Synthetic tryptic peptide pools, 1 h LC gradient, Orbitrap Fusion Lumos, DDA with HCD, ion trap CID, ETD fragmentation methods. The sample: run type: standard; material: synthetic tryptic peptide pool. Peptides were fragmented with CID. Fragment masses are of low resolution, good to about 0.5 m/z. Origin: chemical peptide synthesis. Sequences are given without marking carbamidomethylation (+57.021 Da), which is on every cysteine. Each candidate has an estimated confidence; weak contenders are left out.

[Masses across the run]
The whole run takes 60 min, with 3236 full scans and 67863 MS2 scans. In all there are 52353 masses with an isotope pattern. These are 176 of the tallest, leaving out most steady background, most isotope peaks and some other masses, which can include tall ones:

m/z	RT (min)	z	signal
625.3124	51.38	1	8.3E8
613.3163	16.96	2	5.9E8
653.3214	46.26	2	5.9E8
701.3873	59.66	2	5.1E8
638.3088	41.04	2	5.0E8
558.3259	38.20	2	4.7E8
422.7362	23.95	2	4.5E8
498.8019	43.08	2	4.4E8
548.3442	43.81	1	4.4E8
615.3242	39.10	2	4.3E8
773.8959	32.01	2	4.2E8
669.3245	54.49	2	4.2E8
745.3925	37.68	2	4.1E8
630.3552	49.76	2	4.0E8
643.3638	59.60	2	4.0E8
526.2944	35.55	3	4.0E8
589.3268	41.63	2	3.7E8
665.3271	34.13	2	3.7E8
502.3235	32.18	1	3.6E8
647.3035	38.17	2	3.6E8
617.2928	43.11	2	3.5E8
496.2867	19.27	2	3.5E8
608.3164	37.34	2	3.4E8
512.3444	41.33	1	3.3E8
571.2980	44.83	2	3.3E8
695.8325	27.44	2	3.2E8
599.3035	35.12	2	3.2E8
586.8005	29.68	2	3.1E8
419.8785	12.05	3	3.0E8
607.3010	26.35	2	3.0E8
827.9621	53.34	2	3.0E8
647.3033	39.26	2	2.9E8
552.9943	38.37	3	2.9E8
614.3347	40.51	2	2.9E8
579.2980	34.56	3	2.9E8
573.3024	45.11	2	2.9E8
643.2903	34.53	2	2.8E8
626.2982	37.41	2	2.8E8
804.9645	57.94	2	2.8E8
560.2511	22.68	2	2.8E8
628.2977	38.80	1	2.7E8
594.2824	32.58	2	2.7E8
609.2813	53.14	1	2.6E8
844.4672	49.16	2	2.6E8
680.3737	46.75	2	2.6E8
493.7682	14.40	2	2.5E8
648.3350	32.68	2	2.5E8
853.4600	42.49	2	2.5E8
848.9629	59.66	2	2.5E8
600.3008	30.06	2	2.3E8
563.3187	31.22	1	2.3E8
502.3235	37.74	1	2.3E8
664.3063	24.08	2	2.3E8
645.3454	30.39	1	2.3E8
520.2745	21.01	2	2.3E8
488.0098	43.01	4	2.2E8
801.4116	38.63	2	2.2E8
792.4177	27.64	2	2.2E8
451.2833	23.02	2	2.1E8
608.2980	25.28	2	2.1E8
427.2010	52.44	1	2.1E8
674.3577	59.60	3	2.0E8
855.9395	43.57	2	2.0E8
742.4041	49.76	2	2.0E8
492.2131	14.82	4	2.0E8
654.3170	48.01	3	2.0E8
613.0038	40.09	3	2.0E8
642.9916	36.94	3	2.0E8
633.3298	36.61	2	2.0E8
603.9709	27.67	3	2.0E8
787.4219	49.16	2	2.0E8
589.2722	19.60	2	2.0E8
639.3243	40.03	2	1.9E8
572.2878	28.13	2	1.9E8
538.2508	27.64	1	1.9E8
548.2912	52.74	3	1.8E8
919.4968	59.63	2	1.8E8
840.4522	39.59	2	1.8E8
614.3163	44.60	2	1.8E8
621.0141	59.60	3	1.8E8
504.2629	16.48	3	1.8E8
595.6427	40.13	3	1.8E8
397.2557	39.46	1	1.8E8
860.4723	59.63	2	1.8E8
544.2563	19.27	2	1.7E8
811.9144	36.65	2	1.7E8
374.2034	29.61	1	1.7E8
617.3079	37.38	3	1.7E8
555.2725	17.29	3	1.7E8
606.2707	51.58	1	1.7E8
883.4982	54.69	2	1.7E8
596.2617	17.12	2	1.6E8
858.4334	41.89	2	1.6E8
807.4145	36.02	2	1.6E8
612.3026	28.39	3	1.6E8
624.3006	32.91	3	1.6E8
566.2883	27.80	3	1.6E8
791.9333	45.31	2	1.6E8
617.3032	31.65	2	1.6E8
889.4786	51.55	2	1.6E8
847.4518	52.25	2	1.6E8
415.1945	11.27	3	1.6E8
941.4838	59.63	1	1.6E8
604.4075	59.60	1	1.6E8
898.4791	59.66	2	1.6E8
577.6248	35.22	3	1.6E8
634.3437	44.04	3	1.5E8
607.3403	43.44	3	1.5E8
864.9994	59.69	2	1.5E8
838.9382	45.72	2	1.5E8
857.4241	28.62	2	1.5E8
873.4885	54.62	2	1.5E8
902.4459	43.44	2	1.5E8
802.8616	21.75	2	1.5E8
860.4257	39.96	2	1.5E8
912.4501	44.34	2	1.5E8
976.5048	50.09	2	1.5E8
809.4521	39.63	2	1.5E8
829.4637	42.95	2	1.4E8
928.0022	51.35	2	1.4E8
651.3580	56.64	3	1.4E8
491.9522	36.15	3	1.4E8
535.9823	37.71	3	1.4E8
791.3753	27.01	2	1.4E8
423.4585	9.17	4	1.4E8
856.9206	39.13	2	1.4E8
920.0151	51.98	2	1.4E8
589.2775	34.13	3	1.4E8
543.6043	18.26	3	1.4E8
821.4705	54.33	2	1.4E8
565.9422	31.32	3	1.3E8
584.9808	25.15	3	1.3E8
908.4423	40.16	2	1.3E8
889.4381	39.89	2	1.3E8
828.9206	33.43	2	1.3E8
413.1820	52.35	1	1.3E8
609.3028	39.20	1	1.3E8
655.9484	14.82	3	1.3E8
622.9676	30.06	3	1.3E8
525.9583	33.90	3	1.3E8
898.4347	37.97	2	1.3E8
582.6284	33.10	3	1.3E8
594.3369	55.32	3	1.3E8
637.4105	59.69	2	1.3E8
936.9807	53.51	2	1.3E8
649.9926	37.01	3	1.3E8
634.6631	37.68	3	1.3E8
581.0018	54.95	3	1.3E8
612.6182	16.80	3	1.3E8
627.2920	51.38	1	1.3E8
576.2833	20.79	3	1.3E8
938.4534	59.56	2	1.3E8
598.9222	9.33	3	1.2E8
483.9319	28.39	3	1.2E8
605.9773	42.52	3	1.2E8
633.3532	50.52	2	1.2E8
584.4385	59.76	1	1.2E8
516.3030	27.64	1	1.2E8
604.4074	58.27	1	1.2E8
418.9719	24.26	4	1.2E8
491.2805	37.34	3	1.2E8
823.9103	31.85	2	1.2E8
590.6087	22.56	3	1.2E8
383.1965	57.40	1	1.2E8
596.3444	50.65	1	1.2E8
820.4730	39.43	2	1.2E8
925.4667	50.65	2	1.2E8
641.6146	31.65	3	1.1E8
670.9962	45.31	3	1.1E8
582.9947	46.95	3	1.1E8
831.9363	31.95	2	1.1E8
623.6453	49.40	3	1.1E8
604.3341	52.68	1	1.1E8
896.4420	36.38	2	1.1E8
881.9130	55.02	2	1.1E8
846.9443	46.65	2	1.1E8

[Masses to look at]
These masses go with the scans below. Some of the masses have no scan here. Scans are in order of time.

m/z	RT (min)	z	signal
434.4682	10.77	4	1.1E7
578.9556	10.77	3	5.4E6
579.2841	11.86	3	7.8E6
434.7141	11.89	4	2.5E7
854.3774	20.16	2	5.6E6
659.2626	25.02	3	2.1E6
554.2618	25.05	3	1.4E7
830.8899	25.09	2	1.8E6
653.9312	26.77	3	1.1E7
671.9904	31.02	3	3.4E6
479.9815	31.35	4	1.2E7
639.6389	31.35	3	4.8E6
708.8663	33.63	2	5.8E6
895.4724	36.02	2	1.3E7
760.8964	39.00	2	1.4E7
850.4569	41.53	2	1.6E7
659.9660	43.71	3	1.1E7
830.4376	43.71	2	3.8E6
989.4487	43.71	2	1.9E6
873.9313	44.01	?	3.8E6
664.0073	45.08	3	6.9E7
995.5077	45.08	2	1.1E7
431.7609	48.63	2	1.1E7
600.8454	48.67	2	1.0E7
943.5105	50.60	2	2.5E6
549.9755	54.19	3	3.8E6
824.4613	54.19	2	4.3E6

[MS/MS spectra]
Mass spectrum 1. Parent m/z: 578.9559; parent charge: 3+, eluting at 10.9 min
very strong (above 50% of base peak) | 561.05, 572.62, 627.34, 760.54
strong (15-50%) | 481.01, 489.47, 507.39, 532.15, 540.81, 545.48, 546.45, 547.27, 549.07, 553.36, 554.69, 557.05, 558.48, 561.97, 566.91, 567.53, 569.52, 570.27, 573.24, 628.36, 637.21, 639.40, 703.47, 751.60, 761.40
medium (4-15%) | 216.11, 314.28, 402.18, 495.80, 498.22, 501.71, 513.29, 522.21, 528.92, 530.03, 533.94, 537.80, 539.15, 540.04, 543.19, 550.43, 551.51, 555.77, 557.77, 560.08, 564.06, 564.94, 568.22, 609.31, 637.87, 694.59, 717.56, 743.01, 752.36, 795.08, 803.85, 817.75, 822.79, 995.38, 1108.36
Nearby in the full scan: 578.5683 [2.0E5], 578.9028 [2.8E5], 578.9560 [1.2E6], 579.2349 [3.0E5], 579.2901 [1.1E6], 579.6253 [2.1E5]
Labelled peaks: 402.18 = y4; 627.34 = y6; 314.28 = y6(2+); 639.40 = y12(2+); 703.47 = y13(2+); 760.54 = y14(2+); 817.75 = y15(2+); 545.48 = y15(3+); 216.11 = b2; 995.38 = b9; 498.22 = b9(2+); 1108.36 = b10; 554.69 = b10(2+); 795.08 = b15(2+); 609.31 = y6-H2O; 513.29 = y10(2+) or y5-NH3; 751.60 = b14(2+) or y14-H2O(2+); 628.36 = y6 isotope
Candidate sequences:
1. TNNQDHNGNIPKPASK [99%]

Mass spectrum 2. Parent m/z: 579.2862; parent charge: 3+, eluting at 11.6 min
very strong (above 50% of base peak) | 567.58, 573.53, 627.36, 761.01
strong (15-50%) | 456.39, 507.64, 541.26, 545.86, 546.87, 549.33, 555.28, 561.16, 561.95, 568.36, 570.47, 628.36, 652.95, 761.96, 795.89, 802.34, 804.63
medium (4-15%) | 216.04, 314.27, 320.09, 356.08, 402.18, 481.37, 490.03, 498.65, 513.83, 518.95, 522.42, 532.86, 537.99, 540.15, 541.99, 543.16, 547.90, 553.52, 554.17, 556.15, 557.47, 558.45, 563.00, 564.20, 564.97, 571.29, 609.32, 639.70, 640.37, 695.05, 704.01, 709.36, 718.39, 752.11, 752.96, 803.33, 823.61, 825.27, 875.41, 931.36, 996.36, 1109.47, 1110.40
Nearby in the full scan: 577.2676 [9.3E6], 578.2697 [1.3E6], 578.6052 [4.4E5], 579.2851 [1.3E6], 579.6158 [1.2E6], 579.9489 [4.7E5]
Compared with scan 1, this peptide measures about 0.99 Da heavier. Recurring here: scan 1's b2, b9(2+), y4, y6, y6(2+), y12(2+) and y14(2+).
Labelled peaks: 402.18 = y4; 627.36 = y6; 314.27 = y6(2+); 456.39 = y9(2+); 513.83 = y10(2+); 639.70 = y12(2+); 704.01 = y13(2+); 761.01 = y14(2+); 216.04 = b2; 825.27 = b7; 996.36 = b9; 498.65 = b9(2+); 1109.47 = b10; 609.32 = y6-H2O; 555.28 = b10(2+) or b5-H2O; 752.11 = b14(2+) or y14-H2O(2+); 573.53 = prec-H2O(3+); 628.36 = y6 isotope; 1110.40 = b10 isotope
Candidate sequences:
1. TNNQDHN(deam)GNIPKPASK [95%]

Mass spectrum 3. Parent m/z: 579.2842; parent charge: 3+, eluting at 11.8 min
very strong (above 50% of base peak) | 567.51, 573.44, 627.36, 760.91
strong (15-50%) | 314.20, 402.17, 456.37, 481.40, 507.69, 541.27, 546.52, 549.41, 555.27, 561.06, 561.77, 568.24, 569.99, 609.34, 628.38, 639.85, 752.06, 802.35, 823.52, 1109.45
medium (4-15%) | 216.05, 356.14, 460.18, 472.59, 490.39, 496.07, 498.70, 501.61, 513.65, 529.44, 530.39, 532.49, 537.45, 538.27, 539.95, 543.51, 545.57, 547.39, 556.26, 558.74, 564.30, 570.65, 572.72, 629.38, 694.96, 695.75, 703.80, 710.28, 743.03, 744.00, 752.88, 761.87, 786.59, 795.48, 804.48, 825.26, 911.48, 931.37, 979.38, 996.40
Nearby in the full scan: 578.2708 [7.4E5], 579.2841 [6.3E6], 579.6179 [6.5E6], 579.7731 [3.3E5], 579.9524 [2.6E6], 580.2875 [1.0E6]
The same precursor as scan 2 and at about the same time. The peaks in common include that scan's y4, y6, y6(2+), y9(2+), y10(2+), y12(2+), y13(2+) and y14(2+).
Labelled peaks: 402.17 = y4; 627.36 = y6; 314.20 = y6(2+); 911.48 = y9; 456.37 = y9(2+); 513.65 = y10(2+); 639.85 = y12(2+); 703.80 = y13(2+); 760.91 = y14(2+); 507.69 = y14(3+); 216.05 = b2; 710.28 = b6; 825.26 = b7; 996.40 = b9; 498.70 = b9(2+); 1109.45 = b10; 795.48 = b15(2+); 609.34 = y6-H2O; 694.96 = y13-H2O(2+); 979.38 = b9-NH3; 743.03 = b14-H2O(2+); 786.59 = b15-H2O(2+); 555.27 = b10(2+) or b5-H2O; 752.06 = b14(2+) or y14-H2O(2+); 628.38 = y6 isotope
Candidate sequences:
1. TNNQDHN(deam)GNIPKPASK [98%]

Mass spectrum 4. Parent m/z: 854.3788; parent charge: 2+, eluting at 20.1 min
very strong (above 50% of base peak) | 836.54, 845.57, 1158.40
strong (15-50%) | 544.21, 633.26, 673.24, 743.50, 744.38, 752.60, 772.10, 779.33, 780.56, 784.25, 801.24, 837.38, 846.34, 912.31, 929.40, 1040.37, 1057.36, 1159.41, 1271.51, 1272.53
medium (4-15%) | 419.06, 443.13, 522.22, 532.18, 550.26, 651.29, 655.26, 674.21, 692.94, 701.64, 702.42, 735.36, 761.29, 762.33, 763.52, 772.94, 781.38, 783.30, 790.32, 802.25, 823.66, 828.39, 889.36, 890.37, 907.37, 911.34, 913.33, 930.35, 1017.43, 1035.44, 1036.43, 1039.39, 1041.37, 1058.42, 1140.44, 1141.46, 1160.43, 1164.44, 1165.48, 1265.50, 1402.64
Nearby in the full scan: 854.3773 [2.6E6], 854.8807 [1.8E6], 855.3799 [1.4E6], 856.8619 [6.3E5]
Labelled peaks: 443.13 = y4; 544.21 = y5; 673.24 = y6; 801.24 = y7; 929.40 = y8; 1057.36 = y9; 1158.40 = y10; 1271.51 = y11; 744.38 = y13(2+); 550.26 = b5; 651.29 = b6; 779.33 = b7; 907.37 = b8; 1035.44 = b9; 1164.44 = b10; 1265.50 = b11; 1402.64 = b12; 701.64 = b12(2+); 655.26 = y6-H2O; 783.30 = y7-H2O; 784.25 = y7-NH3; 911.34 = y8-H2O; 912.31 = y8-NH3; 1039.39 = y9-H2O; 1040.37 = y9-NH3; 1140.44 = y10-H2O; 419.06 = b4-H2O; 532.18 = b5-H2O; 633.26 = b6-H2O; 761.29 = b7-H2O; 762.33 = b7-NH3; 889.36 = b8-H2O; 1017.43 = b9-H2O; 522.22 = a5; 845.57 = prec-H2O(2+); 674.21 = y6 isotope; 802.25 = y7 isotope; 913.33 = y8-NH3 isotope; 930.35 = y8 isotope; 1036.43 = b9 isotope; 1041.37 = y9-NH3 isotope; 1058.42 = y9 isotope; 1159.41 = y10 isotope; 1165.48 = b10 isotope; 1272.53 = y11 isotope
Candidate sequences:
1. YGSELTQQQETHTGE [99%]

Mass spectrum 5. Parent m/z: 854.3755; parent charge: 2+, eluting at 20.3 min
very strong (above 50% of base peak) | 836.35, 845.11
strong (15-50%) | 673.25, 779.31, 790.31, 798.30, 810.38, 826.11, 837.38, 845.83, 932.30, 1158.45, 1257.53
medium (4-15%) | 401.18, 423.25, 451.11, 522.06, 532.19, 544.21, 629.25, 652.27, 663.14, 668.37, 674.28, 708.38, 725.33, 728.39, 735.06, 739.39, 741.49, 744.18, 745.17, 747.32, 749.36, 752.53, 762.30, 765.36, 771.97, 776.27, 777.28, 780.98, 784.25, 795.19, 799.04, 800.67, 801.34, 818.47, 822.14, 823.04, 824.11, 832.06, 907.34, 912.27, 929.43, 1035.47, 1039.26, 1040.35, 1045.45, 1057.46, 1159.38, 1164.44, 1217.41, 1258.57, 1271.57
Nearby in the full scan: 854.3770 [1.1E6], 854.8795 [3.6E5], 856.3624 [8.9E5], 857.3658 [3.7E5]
Same precursor as scan 4 and at about the same time. Shared peaks include scan 4's b10, y5, y6, y7, y8, y9, y10 and y11.
Labelled peaks: 544.21 = y5; 673.25 = y6; 801.34 = y7; 401.18 = y7(2+); 929.43 = y8; 1057.46 = y9; 1158.45 = y10; 1271.57 = y11; 779.31 = b7; 907.34 = b8; 1035.47 = b9; 1164.44 = b10; 752.53 = b13(2+); 780.98 = b14(2+); 784.25 = y7-NH3; 912.27 = y8-NH3; 532.19 = b5-H2O; 762.30 = b7-NH3; 845.11 = prec-H2O(2+); 674.28 = y6 isotope; 1159.38 = y10 isotope
Candidate sequences:
1. YGSELTQQQETHTGE [99%]

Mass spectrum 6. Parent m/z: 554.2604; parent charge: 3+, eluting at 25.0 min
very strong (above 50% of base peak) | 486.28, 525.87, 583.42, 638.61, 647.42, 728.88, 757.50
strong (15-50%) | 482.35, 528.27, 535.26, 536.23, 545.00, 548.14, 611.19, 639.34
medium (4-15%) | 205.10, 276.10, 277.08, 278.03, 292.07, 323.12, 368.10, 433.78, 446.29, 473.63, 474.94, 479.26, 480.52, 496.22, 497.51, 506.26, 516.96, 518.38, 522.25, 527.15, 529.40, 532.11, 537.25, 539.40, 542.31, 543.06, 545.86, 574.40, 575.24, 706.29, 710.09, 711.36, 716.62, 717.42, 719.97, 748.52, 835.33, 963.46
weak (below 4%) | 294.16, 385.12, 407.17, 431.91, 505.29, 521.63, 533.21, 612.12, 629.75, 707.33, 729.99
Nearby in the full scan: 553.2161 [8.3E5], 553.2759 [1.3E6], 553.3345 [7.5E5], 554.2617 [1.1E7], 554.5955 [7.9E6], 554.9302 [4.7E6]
Labelled peaks: 446.29 = y4; 433.78 = y8(2+); 963.46 = y9; 482.35 = y9(2+); 525.87 = y10(2+); 583.42 = y11(2+); 647.42 = y12(2+); 728.88 = y13(2+); 486.28 = y13(3+); 757.50 = y14(2+); 205.10 = b2; 368.10 = b3; 496.22 = b4; 611.19 = b5; 474.94 = b9(2+); 516.96 = y10-H2O(2+); 574.40 = y11-H2O(2+); 748.52 = y14-H2O(2+); 612.12 = b5 isotope
Candidate sequences:
1. FGYQDSPGPHEALSR [99%]

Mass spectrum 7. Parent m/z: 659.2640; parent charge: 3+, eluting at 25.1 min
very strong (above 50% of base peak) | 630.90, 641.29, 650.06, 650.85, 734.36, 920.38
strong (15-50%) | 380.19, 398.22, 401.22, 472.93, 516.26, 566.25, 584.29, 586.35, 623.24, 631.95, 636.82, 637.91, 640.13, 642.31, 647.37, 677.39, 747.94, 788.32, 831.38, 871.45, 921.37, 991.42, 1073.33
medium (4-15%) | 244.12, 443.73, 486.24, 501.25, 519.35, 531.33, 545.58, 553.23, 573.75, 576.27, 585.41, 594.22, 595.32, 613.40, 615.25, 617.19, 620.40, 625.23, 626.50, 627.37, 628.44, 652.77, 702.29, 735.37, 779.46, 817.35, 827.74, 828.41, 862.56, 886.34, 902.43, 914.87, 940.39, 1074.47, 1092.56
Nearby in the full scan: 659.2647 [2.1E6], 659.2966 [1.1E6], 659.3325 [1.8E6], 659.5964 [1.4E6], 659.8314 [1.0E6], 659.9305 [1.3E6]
Labelled peaks: 401.22 = y3; 516.26 = y4; 702.29 = y5; 886.34 = y7; 650.06 = y10(2+); 747.94 = y12(2+); 871.45 = y14(2+); 914.87 = y15(2+); 594.22 = b10(2+); 637.91 = b11(2+); 788.32 = b13(2+); 779.46 = b13-H2O(2+); 827.74 = y13(2+) or b14-H2O(2+)
Candidate sequences:
1. M(ox)SSCPVHDCPSWDPER [99%]

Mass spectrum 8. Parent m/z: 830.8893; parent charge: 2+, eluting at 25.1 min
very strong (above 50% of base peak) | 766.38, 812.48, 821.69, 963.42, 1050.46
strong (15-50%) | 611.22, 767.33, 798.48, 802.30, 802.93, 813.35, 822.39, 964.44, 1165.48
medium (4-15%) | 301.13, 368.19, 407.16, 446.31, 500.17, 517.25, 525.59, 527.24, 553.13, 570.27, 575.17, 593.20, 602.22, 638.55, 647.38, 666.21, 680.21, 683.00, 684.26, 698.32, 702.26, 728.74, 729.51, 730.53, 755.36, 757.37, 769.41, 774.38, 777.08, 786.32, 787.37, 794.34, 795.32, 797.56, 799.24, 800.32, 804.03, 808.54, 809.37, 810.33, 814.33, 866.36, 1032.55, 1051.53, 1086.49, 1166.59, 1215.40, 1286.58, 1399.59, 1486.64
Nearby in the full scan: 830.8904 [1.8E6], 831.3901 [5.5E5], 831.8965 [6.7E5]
The same neutral mass as scan 6, at another charge and at about the same time. The peaks in common include that scan's b3, b5, y4, y9, y10(2+), y12(2+), y13(2+) and y14(2+).
Labelled peaks: 446.31 = y4; 575.17 = y5; 809.37 = y7; 866.36 = y8; 963.42 = y9; 1050.46 = y10; 525.59 = y10(2+); 1165.48 = y11; 647.38 = y12(2+); 728.74 = y13(2+); 757.37 = y14(2+); 368.19 = b3; 611.22 = b5; 698.32 = b6; 1086.49 = b10; 1215.40 = b11; 1286.58 = b12; 1399.59 = b13; 1486.64 = b14; 1032.55 = y10-H2O; 593.20 = b5-H2O; 680.21 = b6-H2O; 821.69 = prec-H2O(2+); 810.33 = y7 isotope; 964.44 = y9 isotope; 1051.53 = y10 isotope; 1166.59 = y11 isotope
Candidate sequences:
1. FGYQDSPGPHEALSR [99%]

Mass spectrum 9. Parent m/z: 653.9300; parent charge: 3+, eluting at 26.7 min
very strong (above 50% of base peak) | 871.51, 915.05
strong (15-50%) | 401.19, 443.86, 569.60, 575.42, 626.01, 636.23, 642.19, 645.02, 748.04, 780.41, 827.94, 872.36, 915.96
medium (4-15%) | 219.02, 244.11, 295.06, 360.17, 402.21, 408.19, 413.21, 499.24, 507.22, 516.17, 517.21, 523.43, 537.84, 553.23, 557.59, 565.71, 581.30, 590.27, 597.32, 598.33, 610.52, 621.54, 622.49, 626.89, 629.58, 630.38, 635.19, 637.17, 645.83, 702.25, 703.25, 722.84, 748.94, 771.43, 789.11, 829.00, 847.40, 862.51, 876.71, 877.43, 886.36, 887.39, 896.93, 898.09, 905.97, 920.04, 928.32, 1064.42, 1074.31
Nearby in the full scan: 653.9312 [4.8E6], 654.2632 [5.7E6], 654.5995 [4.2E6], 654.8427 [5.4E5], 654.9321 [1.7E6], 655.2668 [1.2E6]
Against scan 7, the neutral mass is about 16.00 Da lighter. Recurring here: that scan's y3, y4, y5, y7, y12(2+), y14(2+) and y15(2+). Shifted by that mass, divided by the ion's charge: that scan's b11(2+) to 629.58, b13(2+) to 780.41.
Labelled peaks: 401.19 = y3; 516.17 = y4; 702.25 = y5; 886.36 = y7; 443.86 = y7(2+); 748.04 = y12(2+); 827.94 = y13(2+); 871.51 = y14(2+); 915.05 = y15(2+); 219.02 = b2; 1074.31 = b9; 537.84 = b9(2+); 629.58 = b11(2+); 722.84 = b12(2+); 780.41 = b13(2+); 862.51 = y14-H2O(2+); 905.97 = y15-H2O(2+); 581.30 = y9(2+) or y14(3+); 402.21 = y3 isotope; 703.25 = y5 isotope; 887.39 = y7 isotope
Candidate sequences:
1. MSSCPVHDCPSWDPER [99%]

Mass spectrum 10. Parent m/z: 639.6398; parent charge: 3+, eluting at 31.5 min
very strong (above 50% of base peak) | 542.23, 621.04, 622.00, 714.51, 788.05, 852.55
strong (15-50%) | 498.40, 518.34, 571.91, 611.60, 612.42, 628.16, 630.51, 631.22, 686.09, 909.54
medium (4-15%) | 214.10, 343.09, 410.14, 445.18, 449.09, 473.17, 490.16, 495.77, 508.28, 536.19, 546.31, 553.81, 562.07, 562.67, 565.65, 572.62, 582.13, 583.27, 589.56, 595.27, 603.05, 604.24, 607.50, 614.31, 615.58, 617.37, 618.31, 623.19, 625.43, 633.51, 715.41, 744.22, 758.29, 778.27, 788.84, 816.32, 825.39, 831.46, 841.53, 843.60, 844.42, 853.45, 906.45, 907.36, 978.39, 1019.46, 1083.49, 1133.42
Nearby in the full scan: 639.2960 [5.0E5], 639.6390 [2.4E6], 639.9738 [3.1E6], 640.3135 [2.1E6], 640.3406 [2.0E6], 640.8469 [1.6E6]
Labelled peaks: 546.31 = y4; 498.40 = y8(2+); 571.91 = y9(2+); 621.04 = y10(2+); 686.09 = y11(2+); 714.51 = y12(2+); 788.05 = y13(2+); 852.55 = y14(2+); 909.54 = y15(2+); 214.10 = b2; 343.09 = b3; 490.16 = b4; 1019.46 = b9; 843.60 = y14-H2O(2+); 473.17 = b4-NH3; 758.29 = b7-NH3
Candidate sequences:
1. VNEFGEVFPQSHHFSR [99%]

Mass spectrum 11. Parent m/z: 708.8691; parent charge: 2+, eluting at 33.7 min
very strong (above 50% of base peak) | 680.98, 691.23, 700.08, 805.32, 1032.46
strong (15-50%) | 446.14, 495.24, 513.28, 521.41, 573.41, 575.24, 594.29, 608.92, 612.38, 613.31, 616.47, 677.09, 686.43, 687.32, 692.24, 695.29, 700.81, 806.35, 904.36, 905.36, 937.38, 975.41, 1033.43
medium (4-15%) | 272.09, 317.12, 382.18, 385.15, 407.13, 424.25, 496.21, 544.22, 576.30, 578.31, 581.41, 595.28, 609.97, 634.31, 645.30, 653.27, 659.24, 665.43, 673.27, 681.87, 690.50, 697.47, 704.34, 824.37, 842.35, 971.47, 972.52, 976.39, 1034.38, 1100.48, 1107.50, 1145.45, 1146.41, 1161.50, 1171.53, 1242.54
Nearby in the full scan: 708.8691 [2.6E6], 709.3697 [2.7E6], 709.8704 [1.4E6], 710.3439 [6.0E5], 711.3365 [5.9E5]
Labelled peaks: 317.12 = y3; 446.14 = y4; 575.24 = y5; 704.34 = y6; 805.32 = y7; 904.36 = y8; 975.41 = y9; 1032.46 = y10; 1145.45 = y11; 573.41 = y11(2+); 608.92 = y12(2+); 665.43 = y13(2+); 272.09 = b3; 385.15 = b4; 513.28 = b6; 612.38 = b7; 842.35 = b9; 971.47 = b10; 1100.48 = b11; 1171.53 = b12; 1242.54 = b13; 424.25 = b5-H2O; 495.24 = b6-H2O; 594.29 = b7-H2O; 695.29 = b8-H2O; 824.37 = b9-H2O; 700.08 = prec-H2O(2+); 496.21 = b6-H2O isotope; 613.31 = b7 isotope; 806.35 = y7 isotope; 905.36 = y8 isotope; 972.52 = b10 isotope; 976.39 = y9 isotope; 1033.43 = y10 isotope
Candidate sequences:
1. SLALGAVTEEEAAR [99%]

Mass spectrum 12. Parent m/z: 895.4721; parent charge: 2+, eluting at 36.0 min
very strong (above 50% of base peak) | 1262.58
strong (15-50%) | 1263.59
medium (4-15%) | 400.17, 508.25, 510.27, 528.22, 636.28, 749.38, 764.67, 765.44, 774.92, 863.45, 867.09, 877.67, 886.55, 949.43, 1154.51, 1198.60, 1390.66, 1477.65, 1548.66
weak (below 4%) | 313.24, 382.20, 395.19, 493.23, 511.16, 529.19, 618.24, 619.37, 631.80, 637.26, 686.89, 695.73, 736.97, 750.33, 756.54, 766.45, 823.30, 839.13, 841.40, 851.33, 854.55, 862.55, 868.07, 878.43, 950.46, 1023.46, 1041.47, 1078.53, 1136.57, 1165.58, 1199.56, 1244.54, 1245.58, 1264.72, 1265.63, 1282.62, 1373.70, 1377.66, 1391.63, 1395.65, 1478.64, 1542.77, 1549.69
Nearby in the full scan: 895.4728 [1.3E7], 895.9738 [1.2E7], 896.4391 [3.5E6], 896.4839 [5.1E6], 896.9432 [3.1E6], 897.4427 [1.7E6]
Labelled peaks: 395.19 = y3; 508.25 = y4; 636.28 = y5; 749.38 = y6; 862.55 = y7; 949.43 = y8; 1078.53 = y9; 1165.58 = y10; 1262.58 = y11; 631.80 = y11(2+); 1390.66 = y12; 1477.65 = y13; 1548.66 = y14; 774.92 = y14(2+); 313.24 = b3; 400.17 = b4; 528.22 = b5; 841.40 = b8; 1041.47 = b10; 1154.51 = b11; 1282.62 = b12; 1395.65 = b13; 1542.77 = b14; 618.24 = y5-H2O; 1244.54 = y11-H2O; 382.20 = b4-H2O; 510.27 = b5-H2O; 823.30 = b8-H2O; 1023.46 = b10-H2O; 1136.57 = b11-H2O; 1377.66 = b13-H2O; 886.55 = prec-H2O(2+); 529.19 = b5 isotope; 637.26 = y5 isotope; 750.33 = y6 isotope; 950.46 = y8 isotope; 1263.59 = y11 isotope; 1391.63 = y12 isotope; 1478.64 = y13 isotope; 1549.69 = y14 isotope
Candidate sequences:
1. LQASQPSESLIQLM(ox)TK [99%]

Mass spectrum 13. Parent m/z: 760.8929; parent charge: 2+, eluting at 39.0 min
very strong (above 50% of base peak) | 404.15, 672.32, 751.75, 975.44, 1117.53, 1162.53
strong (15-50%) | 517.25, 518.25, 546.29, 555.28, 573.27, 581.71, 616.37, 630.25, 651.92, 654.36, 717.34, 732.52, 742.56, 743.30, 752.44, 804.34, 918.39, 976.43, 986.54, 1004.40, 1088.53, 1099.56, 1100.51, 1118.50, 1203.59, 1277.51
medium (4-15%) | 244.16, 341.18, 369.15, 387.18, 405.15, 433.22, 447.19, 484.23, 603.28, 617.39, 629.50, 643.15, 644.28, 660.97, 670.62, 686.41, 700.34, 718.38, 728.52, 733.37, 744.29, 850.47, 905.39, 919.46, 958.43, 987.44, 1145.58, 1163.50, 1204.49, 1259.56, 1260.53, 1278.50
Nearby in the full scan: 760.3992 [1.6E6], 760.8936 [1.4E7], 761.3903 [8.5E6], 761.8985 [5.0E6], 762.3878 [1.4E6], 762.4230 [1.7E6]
Labelled peaks: 244.16 = y2; 404.15 = y3; 517.25 = y4; 616.37 = y5; 804.34 = y7; 918.39 = y8; 975.44 = y9; 1088.53 = y10; 1203.59 = y11; 651.92 = y12(2+); 433.22 = b4; 546.29 = b5; 603.28 = b6; 905.39 = b9; 1004.40 = b10; 1117.53 = b11; 1277.51 = b12; 387.18 = y3-NH3; 958.43 = y9-NH3; 986.54 = b10-H2O; 1099.56 = b11-H2O; 1259.56 = b12-H2O; 700.34 = y6-NH3 or b7-NH3; 717.34 = y6 or b7; 751.75 = prec-H2O(2+); 919.46 = y8 isotope; 976.43 = y9 isotope; 1118.50 = b11 isotope; 1204.49 = y11 isotope; 1278.50 = b12 isotope
Candidate sequences:
1. AFVDLGNSTVICPK [99%]

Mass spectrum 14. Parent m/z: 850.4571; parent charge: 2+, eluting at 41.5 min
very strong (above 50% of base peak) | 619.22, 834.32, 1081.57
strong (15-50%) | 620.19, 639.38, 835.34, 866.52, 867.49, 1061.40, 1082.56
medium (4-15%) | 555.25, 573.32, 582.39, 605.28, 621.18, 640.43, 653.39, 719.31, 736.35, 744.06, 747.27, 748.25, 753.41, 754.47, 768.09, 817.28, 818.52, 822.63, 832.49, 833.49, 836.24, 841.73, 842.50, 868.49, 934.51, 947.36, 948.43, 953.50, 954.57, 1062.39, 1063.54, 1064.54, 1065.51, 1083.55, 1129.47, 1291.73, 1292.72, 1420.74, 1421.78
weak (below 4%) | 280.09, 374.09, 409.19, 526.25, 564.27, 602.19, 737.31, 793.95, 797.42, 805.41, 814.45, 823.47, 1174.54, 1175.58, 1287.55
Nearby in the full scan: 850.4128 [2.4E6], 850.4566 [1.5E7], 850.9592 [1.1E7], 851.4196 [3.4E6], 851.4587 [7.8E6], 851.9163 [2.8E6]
Labelled peaks: 280.09 = y2; 409.19 = y3; 619.22 = y5; 747.27 = y6; 834.32 = y7; 947.36 = y8; 1061.40 = y9; 1174.54 = y10; 1287.55 = y11; 744.06 = y13(2+); 526.25 = b5; 639.38 = b6; 753.41 = b7; 866.52 = b8; 953.50 = b9; 1081.57 = b10; 1291.73 = b12; 1420.74 = b13; 602.19 = y5-NH3; 817.28 = y7-NH3; 736.35 = b7-NH3; 1064.54 = b10-NH3; 620.19 = y5 isotope; 640.43 = b6 isotope; 748.25 = y6 isotope; 754.47 = b7 isotope; 835.34 = y7 isotope; 867.49 = b8 isotope; 948.43 = y8 isotope; 954.57 = b9 isotope; 1062.39 = y9 isotope; 1065.51 = b10-NH3 isotope; 1082.56 = b10 isotope; 1292.72 = b12 isotope; 1421.78 = b13 isotope
Candidate sequences:
1. NVAKLLNISQPLENM(ox) [99%]

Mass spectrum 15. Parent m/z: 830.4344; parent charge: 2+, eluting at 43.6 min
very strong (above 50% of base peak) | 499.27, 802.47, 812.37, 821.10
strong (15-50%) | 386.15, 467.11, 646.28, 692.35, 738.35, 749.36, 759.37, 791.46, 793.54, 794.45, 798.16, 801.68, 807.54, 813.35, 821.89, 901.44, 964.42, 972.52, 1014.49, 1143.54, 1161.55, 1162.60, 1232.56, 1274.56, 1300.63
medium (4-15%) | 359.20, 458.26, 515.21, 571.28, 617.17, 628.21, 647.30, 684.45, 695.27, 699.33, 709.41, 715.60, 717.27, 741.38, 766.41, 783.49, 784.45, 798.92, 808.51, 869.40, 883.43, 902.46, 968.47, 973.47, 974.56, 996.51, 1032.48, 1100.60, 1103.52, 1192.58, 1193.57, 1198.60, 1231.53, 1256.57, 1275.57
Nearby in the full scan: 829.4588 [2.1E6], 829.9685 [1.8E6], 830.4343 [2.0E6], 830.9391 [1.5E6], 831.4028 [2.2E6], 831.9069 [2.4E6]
Labelled peaks: 759.37 = y6; 1032.48 = y9; 1161.55 = y10; 1274.56 = y11; 766.41 = y13(2+); 386.15 = b3; 499.27 = b4; 628.21 = b5; 901.44 = b8; 1103.52 = b10; 741.38 = y6-H2O; 1014.49 = y9-H2O; 1143.54 = y10-H2O; 883.43 = b8-H2O; 821.10 = prec-H2O(2+); 902.46 = b8 isotope; 1162.60 = y10 isotope; 1275.57 = y11 isotope
Candidate sequences:
1. QQELESEGTTRRIL [35%]
2. VVQMVAQLVSEDVDK [30%]

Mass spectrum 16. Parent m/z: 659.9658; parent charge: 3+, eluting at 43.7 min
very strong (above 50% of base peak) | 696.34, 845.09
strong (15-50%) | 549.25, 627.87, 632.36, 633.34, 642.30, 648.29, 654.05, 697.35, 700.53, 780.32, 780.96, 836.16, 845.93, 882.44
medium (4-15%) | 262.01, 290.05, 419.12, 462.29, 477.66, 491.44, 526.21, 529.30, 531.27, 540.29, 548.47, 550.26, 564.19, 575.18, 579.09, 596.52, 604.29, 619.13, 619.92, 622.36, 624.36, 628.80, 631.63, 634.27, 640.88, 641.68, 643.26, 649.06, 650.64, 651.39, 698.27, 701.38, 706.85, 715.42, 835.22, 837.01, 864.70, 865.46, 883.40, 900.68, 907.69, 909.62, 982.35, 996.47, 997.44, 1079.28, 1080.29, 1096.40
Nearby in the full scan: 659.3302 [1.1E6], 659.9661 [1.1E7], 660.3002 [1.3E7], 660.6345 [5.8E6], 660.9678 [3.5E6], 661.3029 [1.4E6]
Labelled peaks: 462.29 = y4; 549.25 = y5; 696.34 = y6; 882.44 = y7; 996.47 = y8; 700.53 = y12(2+); 780.32 = y13(2+); 845.09 = y14(2+); 909.62 = y15(2+); 290.05 = b2; 419.12 = b3; 579.09 = b4; 835.22 = b7; 982.35 = b8; 1096.40 = b9; 641.68 = b10(2+); 715.42 = b11(2+); 531.27 = y5-H2O; 262.01 = a2; 654.05 = prec-H2O(3+); 550.26 = y5 isotope; 697.35 = y6 isotope; 883.40 = y7 isotope; 997.44 = y8 isotope
Candidate sequences:
1. CEECGKAFNWFSTLTK [99%]

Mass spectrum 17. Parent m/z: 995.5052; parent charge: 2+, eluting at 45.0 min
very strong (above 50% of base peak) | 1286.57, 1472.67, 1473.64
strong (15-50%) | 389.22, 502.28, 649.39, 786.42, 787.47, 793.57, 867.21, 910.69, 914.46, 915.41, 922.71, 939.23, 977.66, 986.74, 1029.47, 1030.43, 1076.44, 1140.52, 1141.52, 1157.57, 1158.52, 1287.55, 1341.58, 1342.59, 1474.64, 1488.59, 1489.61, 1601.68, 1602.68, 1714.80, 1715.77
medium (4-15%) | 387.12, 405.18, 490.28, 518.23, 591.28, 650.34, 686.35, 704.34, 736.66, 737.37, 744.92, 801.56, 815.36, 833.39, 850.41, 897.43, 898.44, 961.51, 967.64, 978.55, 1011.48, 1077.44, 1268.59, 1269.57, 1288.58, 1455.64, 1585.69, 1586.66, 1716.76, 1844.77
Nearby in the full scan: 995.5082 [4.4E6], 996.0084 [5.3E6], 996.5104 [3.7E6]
Labelled peaks: 389.22 = y3; 502.28 = y4; 649.39 = y5; 786.42 = y6; 914.46 = y7; 1029.47 = y8; 1157.57 = y9; 1286.57 = y10; 1472.67 = y11; 1585.69 = y12; 793.57 = y12(2+); 910.69 = y14(2+); 405.18 = b4; 518.23 = b5; 704.34 = b6; 833.39 = b7; 961.51 = b8; 1076.44 = b9; 1341.58 = b11; 1488.59 = b12; 744.92 = b12(2+); 1601.68 = b13; 801.56 = b13(2+); 1714.80 = b14; 897.43 = y7-NH3; 1011.48 = y8-H2O; 1140.52 = y9-NH3; 1268.59 = y10-H2O; 1269.57 = y10-NH3; 1455.64 = y11-NH3; 1715.77 = y13-NH3; 387.12 = b4-H2O; 686.35 = b6-H2O; 815.36 = b7-H2O; 490.28 = a5; 986.74 = prec-H2O(2+); 650.34 = y5 isotope; 915.41 = y7 isotope; 1030.43 = y8 isotope; 1077.44 = b9 isotope; 1141.52 = y9-NH3 isotope; 1158.52 = y9 isotope; 1287.55 = y10 isotope; 1342.59 = b11 isotope; 1473.64 = y11 isotope; 1489.61 = b12 isotope; 1586.66 = y12 isotope; 1602.68 = b13 isotope; 1716.76 = y13-NH3 isotope
Candidate sequences:
1. IGSFIWEQDQHFLIEK [99%]

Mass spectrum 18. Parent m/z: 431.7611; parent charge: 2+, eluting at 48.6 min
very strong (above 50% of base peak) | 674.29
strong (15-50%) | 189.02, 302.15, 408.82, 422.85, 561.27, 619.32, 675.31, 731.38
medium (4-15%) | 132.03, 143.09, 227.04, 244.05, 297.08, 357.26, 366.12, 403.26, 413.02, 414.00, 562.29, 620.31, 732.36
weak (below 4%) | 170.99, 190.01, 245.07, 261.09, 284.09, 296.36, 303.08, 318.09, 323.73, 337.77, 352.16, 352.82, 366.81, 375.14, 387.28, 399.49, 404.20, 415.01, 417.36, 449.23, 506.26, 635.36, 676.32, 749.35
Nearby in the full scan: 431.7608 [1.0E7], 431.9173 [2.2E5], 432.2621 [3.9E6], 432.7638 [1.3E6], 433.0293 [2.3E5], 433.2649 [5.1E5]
Labelled peaks: 132.03 = y1; 189.02 = y2; 302.15 = y3; 449.23 = y4; 506.26 = y5; 619.32 = y6; 244.05 = b2; 357.26 = b3; 561.27 = b5; 674.29 = b6; 731.38 = b7; 366.12 = b7(2+); 170.99 = y2-H2O; 227.04 = b2-NH3; 422.85 = prec-H2O(2+); 562.29 = b5 isotope; 620.31 = y6 isotope; 675.31 = b6 isotope; 732.36 = b7 isotope
Candidate sequences:
1. SRLGFLGL [99%]

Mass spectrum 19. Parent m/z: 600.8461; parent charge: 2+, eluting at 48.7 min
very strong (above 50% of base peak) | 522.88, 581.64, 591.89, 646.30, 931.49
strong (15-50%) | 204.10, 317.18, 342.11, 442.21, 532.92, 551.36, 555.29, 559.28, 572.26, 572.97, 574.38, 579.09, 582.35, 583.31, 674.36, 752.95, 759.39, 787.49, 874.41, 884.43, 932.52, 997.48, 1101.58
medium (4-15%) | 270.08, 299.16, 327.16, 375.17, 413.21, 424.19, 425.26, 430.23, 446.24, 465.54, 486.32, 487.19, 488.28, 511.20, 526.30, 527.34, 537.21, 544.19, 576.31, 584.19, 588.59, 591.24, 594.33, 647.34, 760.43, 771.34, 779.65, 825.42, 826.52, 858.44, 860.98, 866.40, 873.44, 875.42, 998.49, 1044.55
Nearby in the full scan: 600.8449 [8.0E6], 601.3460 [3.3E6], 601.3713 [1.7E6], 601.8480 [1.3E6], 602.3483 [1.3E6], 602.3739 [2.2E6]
Labelled peaks: 204.10 = y2; 317.18 = y3; 430.23 = y4; 559.28 = y5; 646.30 = y6; 759.39 = y7; 874.41 = y8; 931.49 = y9; 1044.55 = y10; 522.88 = y10(2+); 1101.58 = y11; 551.36 = y11(2+); 270.08 = b3; 327.16 = b4; 442.21 = b5; 555.29 = b6; 771.34 = b8; 884.43 = b9; 997.48 = b10; 413.21 = y4-NH3; 424.19 = b5-H2O; 537.21 = b6-H2O; 866.40 = b9-H2O; 299.16 = a4 or y3-H2O; 591.89 = prec-H2O(2+); 647.34 = y6 isotope; 760.43 = y7 isotope; 875.42 = y8 isotope; 932.52 = y9 isotope; 998.49 = b10 isotope
Candidate sequences:
1. VGLGDLSEIIGK [99%]

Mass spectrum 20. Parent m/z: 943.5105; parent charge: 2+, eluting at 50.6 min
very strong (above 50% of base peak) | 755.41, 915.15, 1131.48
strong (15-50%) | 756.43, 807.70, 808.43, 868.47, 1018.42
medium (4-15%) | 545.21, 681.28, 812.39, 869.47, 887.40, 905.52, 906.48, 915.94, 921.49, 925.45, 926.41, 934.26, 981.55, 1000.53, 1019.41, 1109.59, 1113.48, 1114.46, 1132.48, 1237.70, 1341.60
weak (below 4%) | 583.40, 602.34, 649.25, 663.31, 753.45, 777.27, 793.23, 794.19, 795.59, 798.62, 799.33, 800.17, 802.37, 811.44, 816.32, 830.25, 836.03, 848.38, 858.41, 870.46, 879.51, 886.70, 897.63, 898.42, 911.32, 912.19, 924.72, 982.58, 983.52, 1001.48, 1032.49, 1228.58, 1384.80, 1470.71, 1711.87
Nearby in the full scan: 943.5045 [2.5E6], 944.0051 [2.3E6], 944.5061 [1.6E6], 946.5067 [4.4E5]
Labelled peaks: 545.21 = y4; 755.41 = y6; 868.47 = y7; 981.55 = y8; 1109.59 = y9; 1237.70 = y10; 1384.80 = y11; 807.70 = y13(2+); 858.41 = y14(2+); 649.25 = b6; 777.27 = b7; 905.52 = b8; 1018.42 = b9; 1131.48 = b10; 1228.58 = b11; 1341.60 = b12; 1470.71 = b13; 1711.87 = b15; 887.40 = b8-H2O; 1000.53 = b9-H2O; 1113.48 = b10-H2O; 934.26 = prec-H2O(2+); 756.43 = y6 isotope; 869.47 = y7 isotope; 906.48 = b8 isotope; 982.58 = y8 isotope; 1019.41 = b9 isotope; 1132.48 = b10 isotope
Candidate sequences:
1. AVTDDFQQILPIEQLR [90%]

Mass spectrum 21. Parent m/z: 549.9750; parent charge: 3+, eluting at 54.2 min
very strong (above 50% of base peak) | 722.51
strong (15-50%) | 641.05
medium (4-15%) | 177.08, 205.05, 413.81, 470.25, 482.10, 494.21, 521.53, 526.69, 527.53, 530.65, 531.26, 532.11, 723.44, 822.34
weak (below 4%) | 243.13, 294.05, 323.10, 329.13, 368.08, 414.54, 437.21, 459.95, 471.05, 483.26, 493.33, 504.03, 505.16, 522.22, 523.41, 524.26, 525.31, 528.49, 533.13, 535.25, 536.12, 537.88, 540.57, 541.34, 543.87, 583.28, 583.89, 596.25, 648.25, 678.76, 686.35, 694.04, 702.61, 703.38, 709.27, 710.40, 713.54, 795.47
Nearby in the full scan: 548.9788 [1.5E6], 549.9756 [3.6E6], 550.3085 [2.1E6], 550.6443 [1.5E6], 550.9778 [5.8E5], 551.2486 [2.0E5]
Labelled peaks: 413.81 = y8(2+); 470.25 = y9(2+); 526.69 = y10(2+); 583.28 = y11(2+); 641.05 = y12(2+); 722.51 = y13(2+); 205.05 = b2; 368.08 = b3; 596.25 = b5; 709.27 = b6; 822.34 = b7; 177.08 = a2; 710.40 = b6 isotope
Candidate sequences:
1. GFYDLLISIHLASAK [99%]

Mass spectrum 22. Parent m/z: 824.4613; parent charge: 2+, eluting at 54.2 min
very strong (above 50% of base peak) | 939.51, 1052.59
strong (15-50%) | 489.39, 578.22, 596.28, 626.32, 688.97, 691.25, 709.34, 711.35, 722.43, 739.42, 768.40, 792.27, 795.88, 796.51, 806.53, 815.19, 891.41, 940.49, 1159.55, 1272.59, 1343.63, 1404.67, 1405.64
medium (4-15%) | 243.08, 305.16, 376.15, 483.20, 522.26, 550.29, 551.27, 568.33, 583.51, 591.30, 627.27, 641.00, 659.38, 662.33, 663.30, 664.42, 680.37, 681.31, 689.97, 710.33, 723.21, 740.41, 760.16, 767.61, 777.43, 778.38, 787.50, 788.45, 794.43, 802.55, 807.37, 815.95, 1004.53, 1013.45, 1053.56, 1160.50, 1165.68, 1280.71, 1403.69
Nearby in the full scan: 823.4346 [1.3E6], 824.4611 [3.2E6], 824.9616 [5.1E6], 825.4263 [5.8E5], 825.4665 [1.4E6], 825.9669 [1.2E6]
The same neutral mass as scan 21, at another charge and at about the same time. Shared peaks include scan 21's b5, b6, y11(2+) and y12(2+).
Labelled peaks: 305.16 = y3; 376.15 = y4; 489.39 = y5; 626.32 = y6; 739.42 = y7; 939.51 = y9; 1052.59 = y10; 1165.68 = y11; 583.51 = y11(2+); 1280.71 = y12; 641.00 = y12(2+); 795.88 = y14(2+); 483.20 = b4; 596.28 = b5; 709.34 = b6; 1159.55 = b10; 1272.59 = b11; 1343.63 = b12; 578.22 = b5-H2O; 691.25 = b6-H2O; 891.41 = b8-H2O; 1004.53 = b9-H2O; 568.33 = a5; 681.31 = a6; 794.43 = a7; 722.43 = y13(2+) or y7-NH3; 815.19 = prec-H2O(2+); 627.27 = y6 isotope; 710.33 = b6 isotope; 740.41 = y7 isotope; 940.49 = y9 isotope; 1053.56 = y10 isotope; 1160.50 = b10 isotope
Candidate sequences:
1. GFYDLLISIHLASAK [98%]

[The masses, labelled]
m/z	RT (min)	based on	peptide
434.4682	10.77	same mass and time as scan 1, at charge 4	TNNQDHNGNIPKPASK
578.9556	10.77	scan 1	TNNQDHNGNIPKPASK
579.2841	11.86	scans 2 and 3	TNNQDHN(deam)GNIPKPASK
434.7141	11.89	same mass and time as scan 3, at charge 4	TNNQDHN(deam)GNIPKPASK
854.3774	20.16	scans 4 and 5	YGSELTQQQETHTGE
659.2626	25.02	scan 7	M(ox)SSCPVHDCPSWDPER
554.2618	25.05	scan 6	FGYQDSPGPHEALSR
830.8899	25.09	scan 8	FGYQDSPGPHEALSR
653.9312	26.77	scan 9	MSSCPVHDCPSWDPER
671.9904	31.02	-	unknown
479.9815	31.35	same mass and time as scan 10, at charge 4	VNEFGEVFPQSHHFSR
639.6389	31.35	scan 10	VNEFGEVFPQSHHFSR
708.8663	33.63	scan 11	SLALGAVTEEEAAR
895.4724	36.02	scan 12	LQASQPSESLIQLM(ox)TK
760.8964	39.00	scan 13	AFVDLGNSTVICPK
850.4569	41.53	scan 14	NVAKLLNISQPLENM(ox)
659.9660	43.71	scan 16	CEECGKAFNWFSTLTK
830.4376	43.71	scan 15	QQELESEGTTRRIL (only a guess)
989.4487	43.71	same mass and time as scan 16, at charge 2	CEECGKAFNWFSTLTK
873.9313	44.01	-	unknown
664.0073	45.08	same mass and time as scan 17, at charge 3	IGSFIWEQDQHFLIEK
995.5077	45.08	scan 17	IGSFIWEQDQHFLIEK
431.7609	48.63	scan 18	SRLGFLGL
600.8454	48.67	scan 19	VGLGDLSEIIGK
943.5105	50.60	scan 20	AVTDDFQQILPIEQLR
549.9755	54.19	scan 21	GFYDLLISIHLASAK
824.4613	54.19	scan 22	GFYDLLISIHLASAK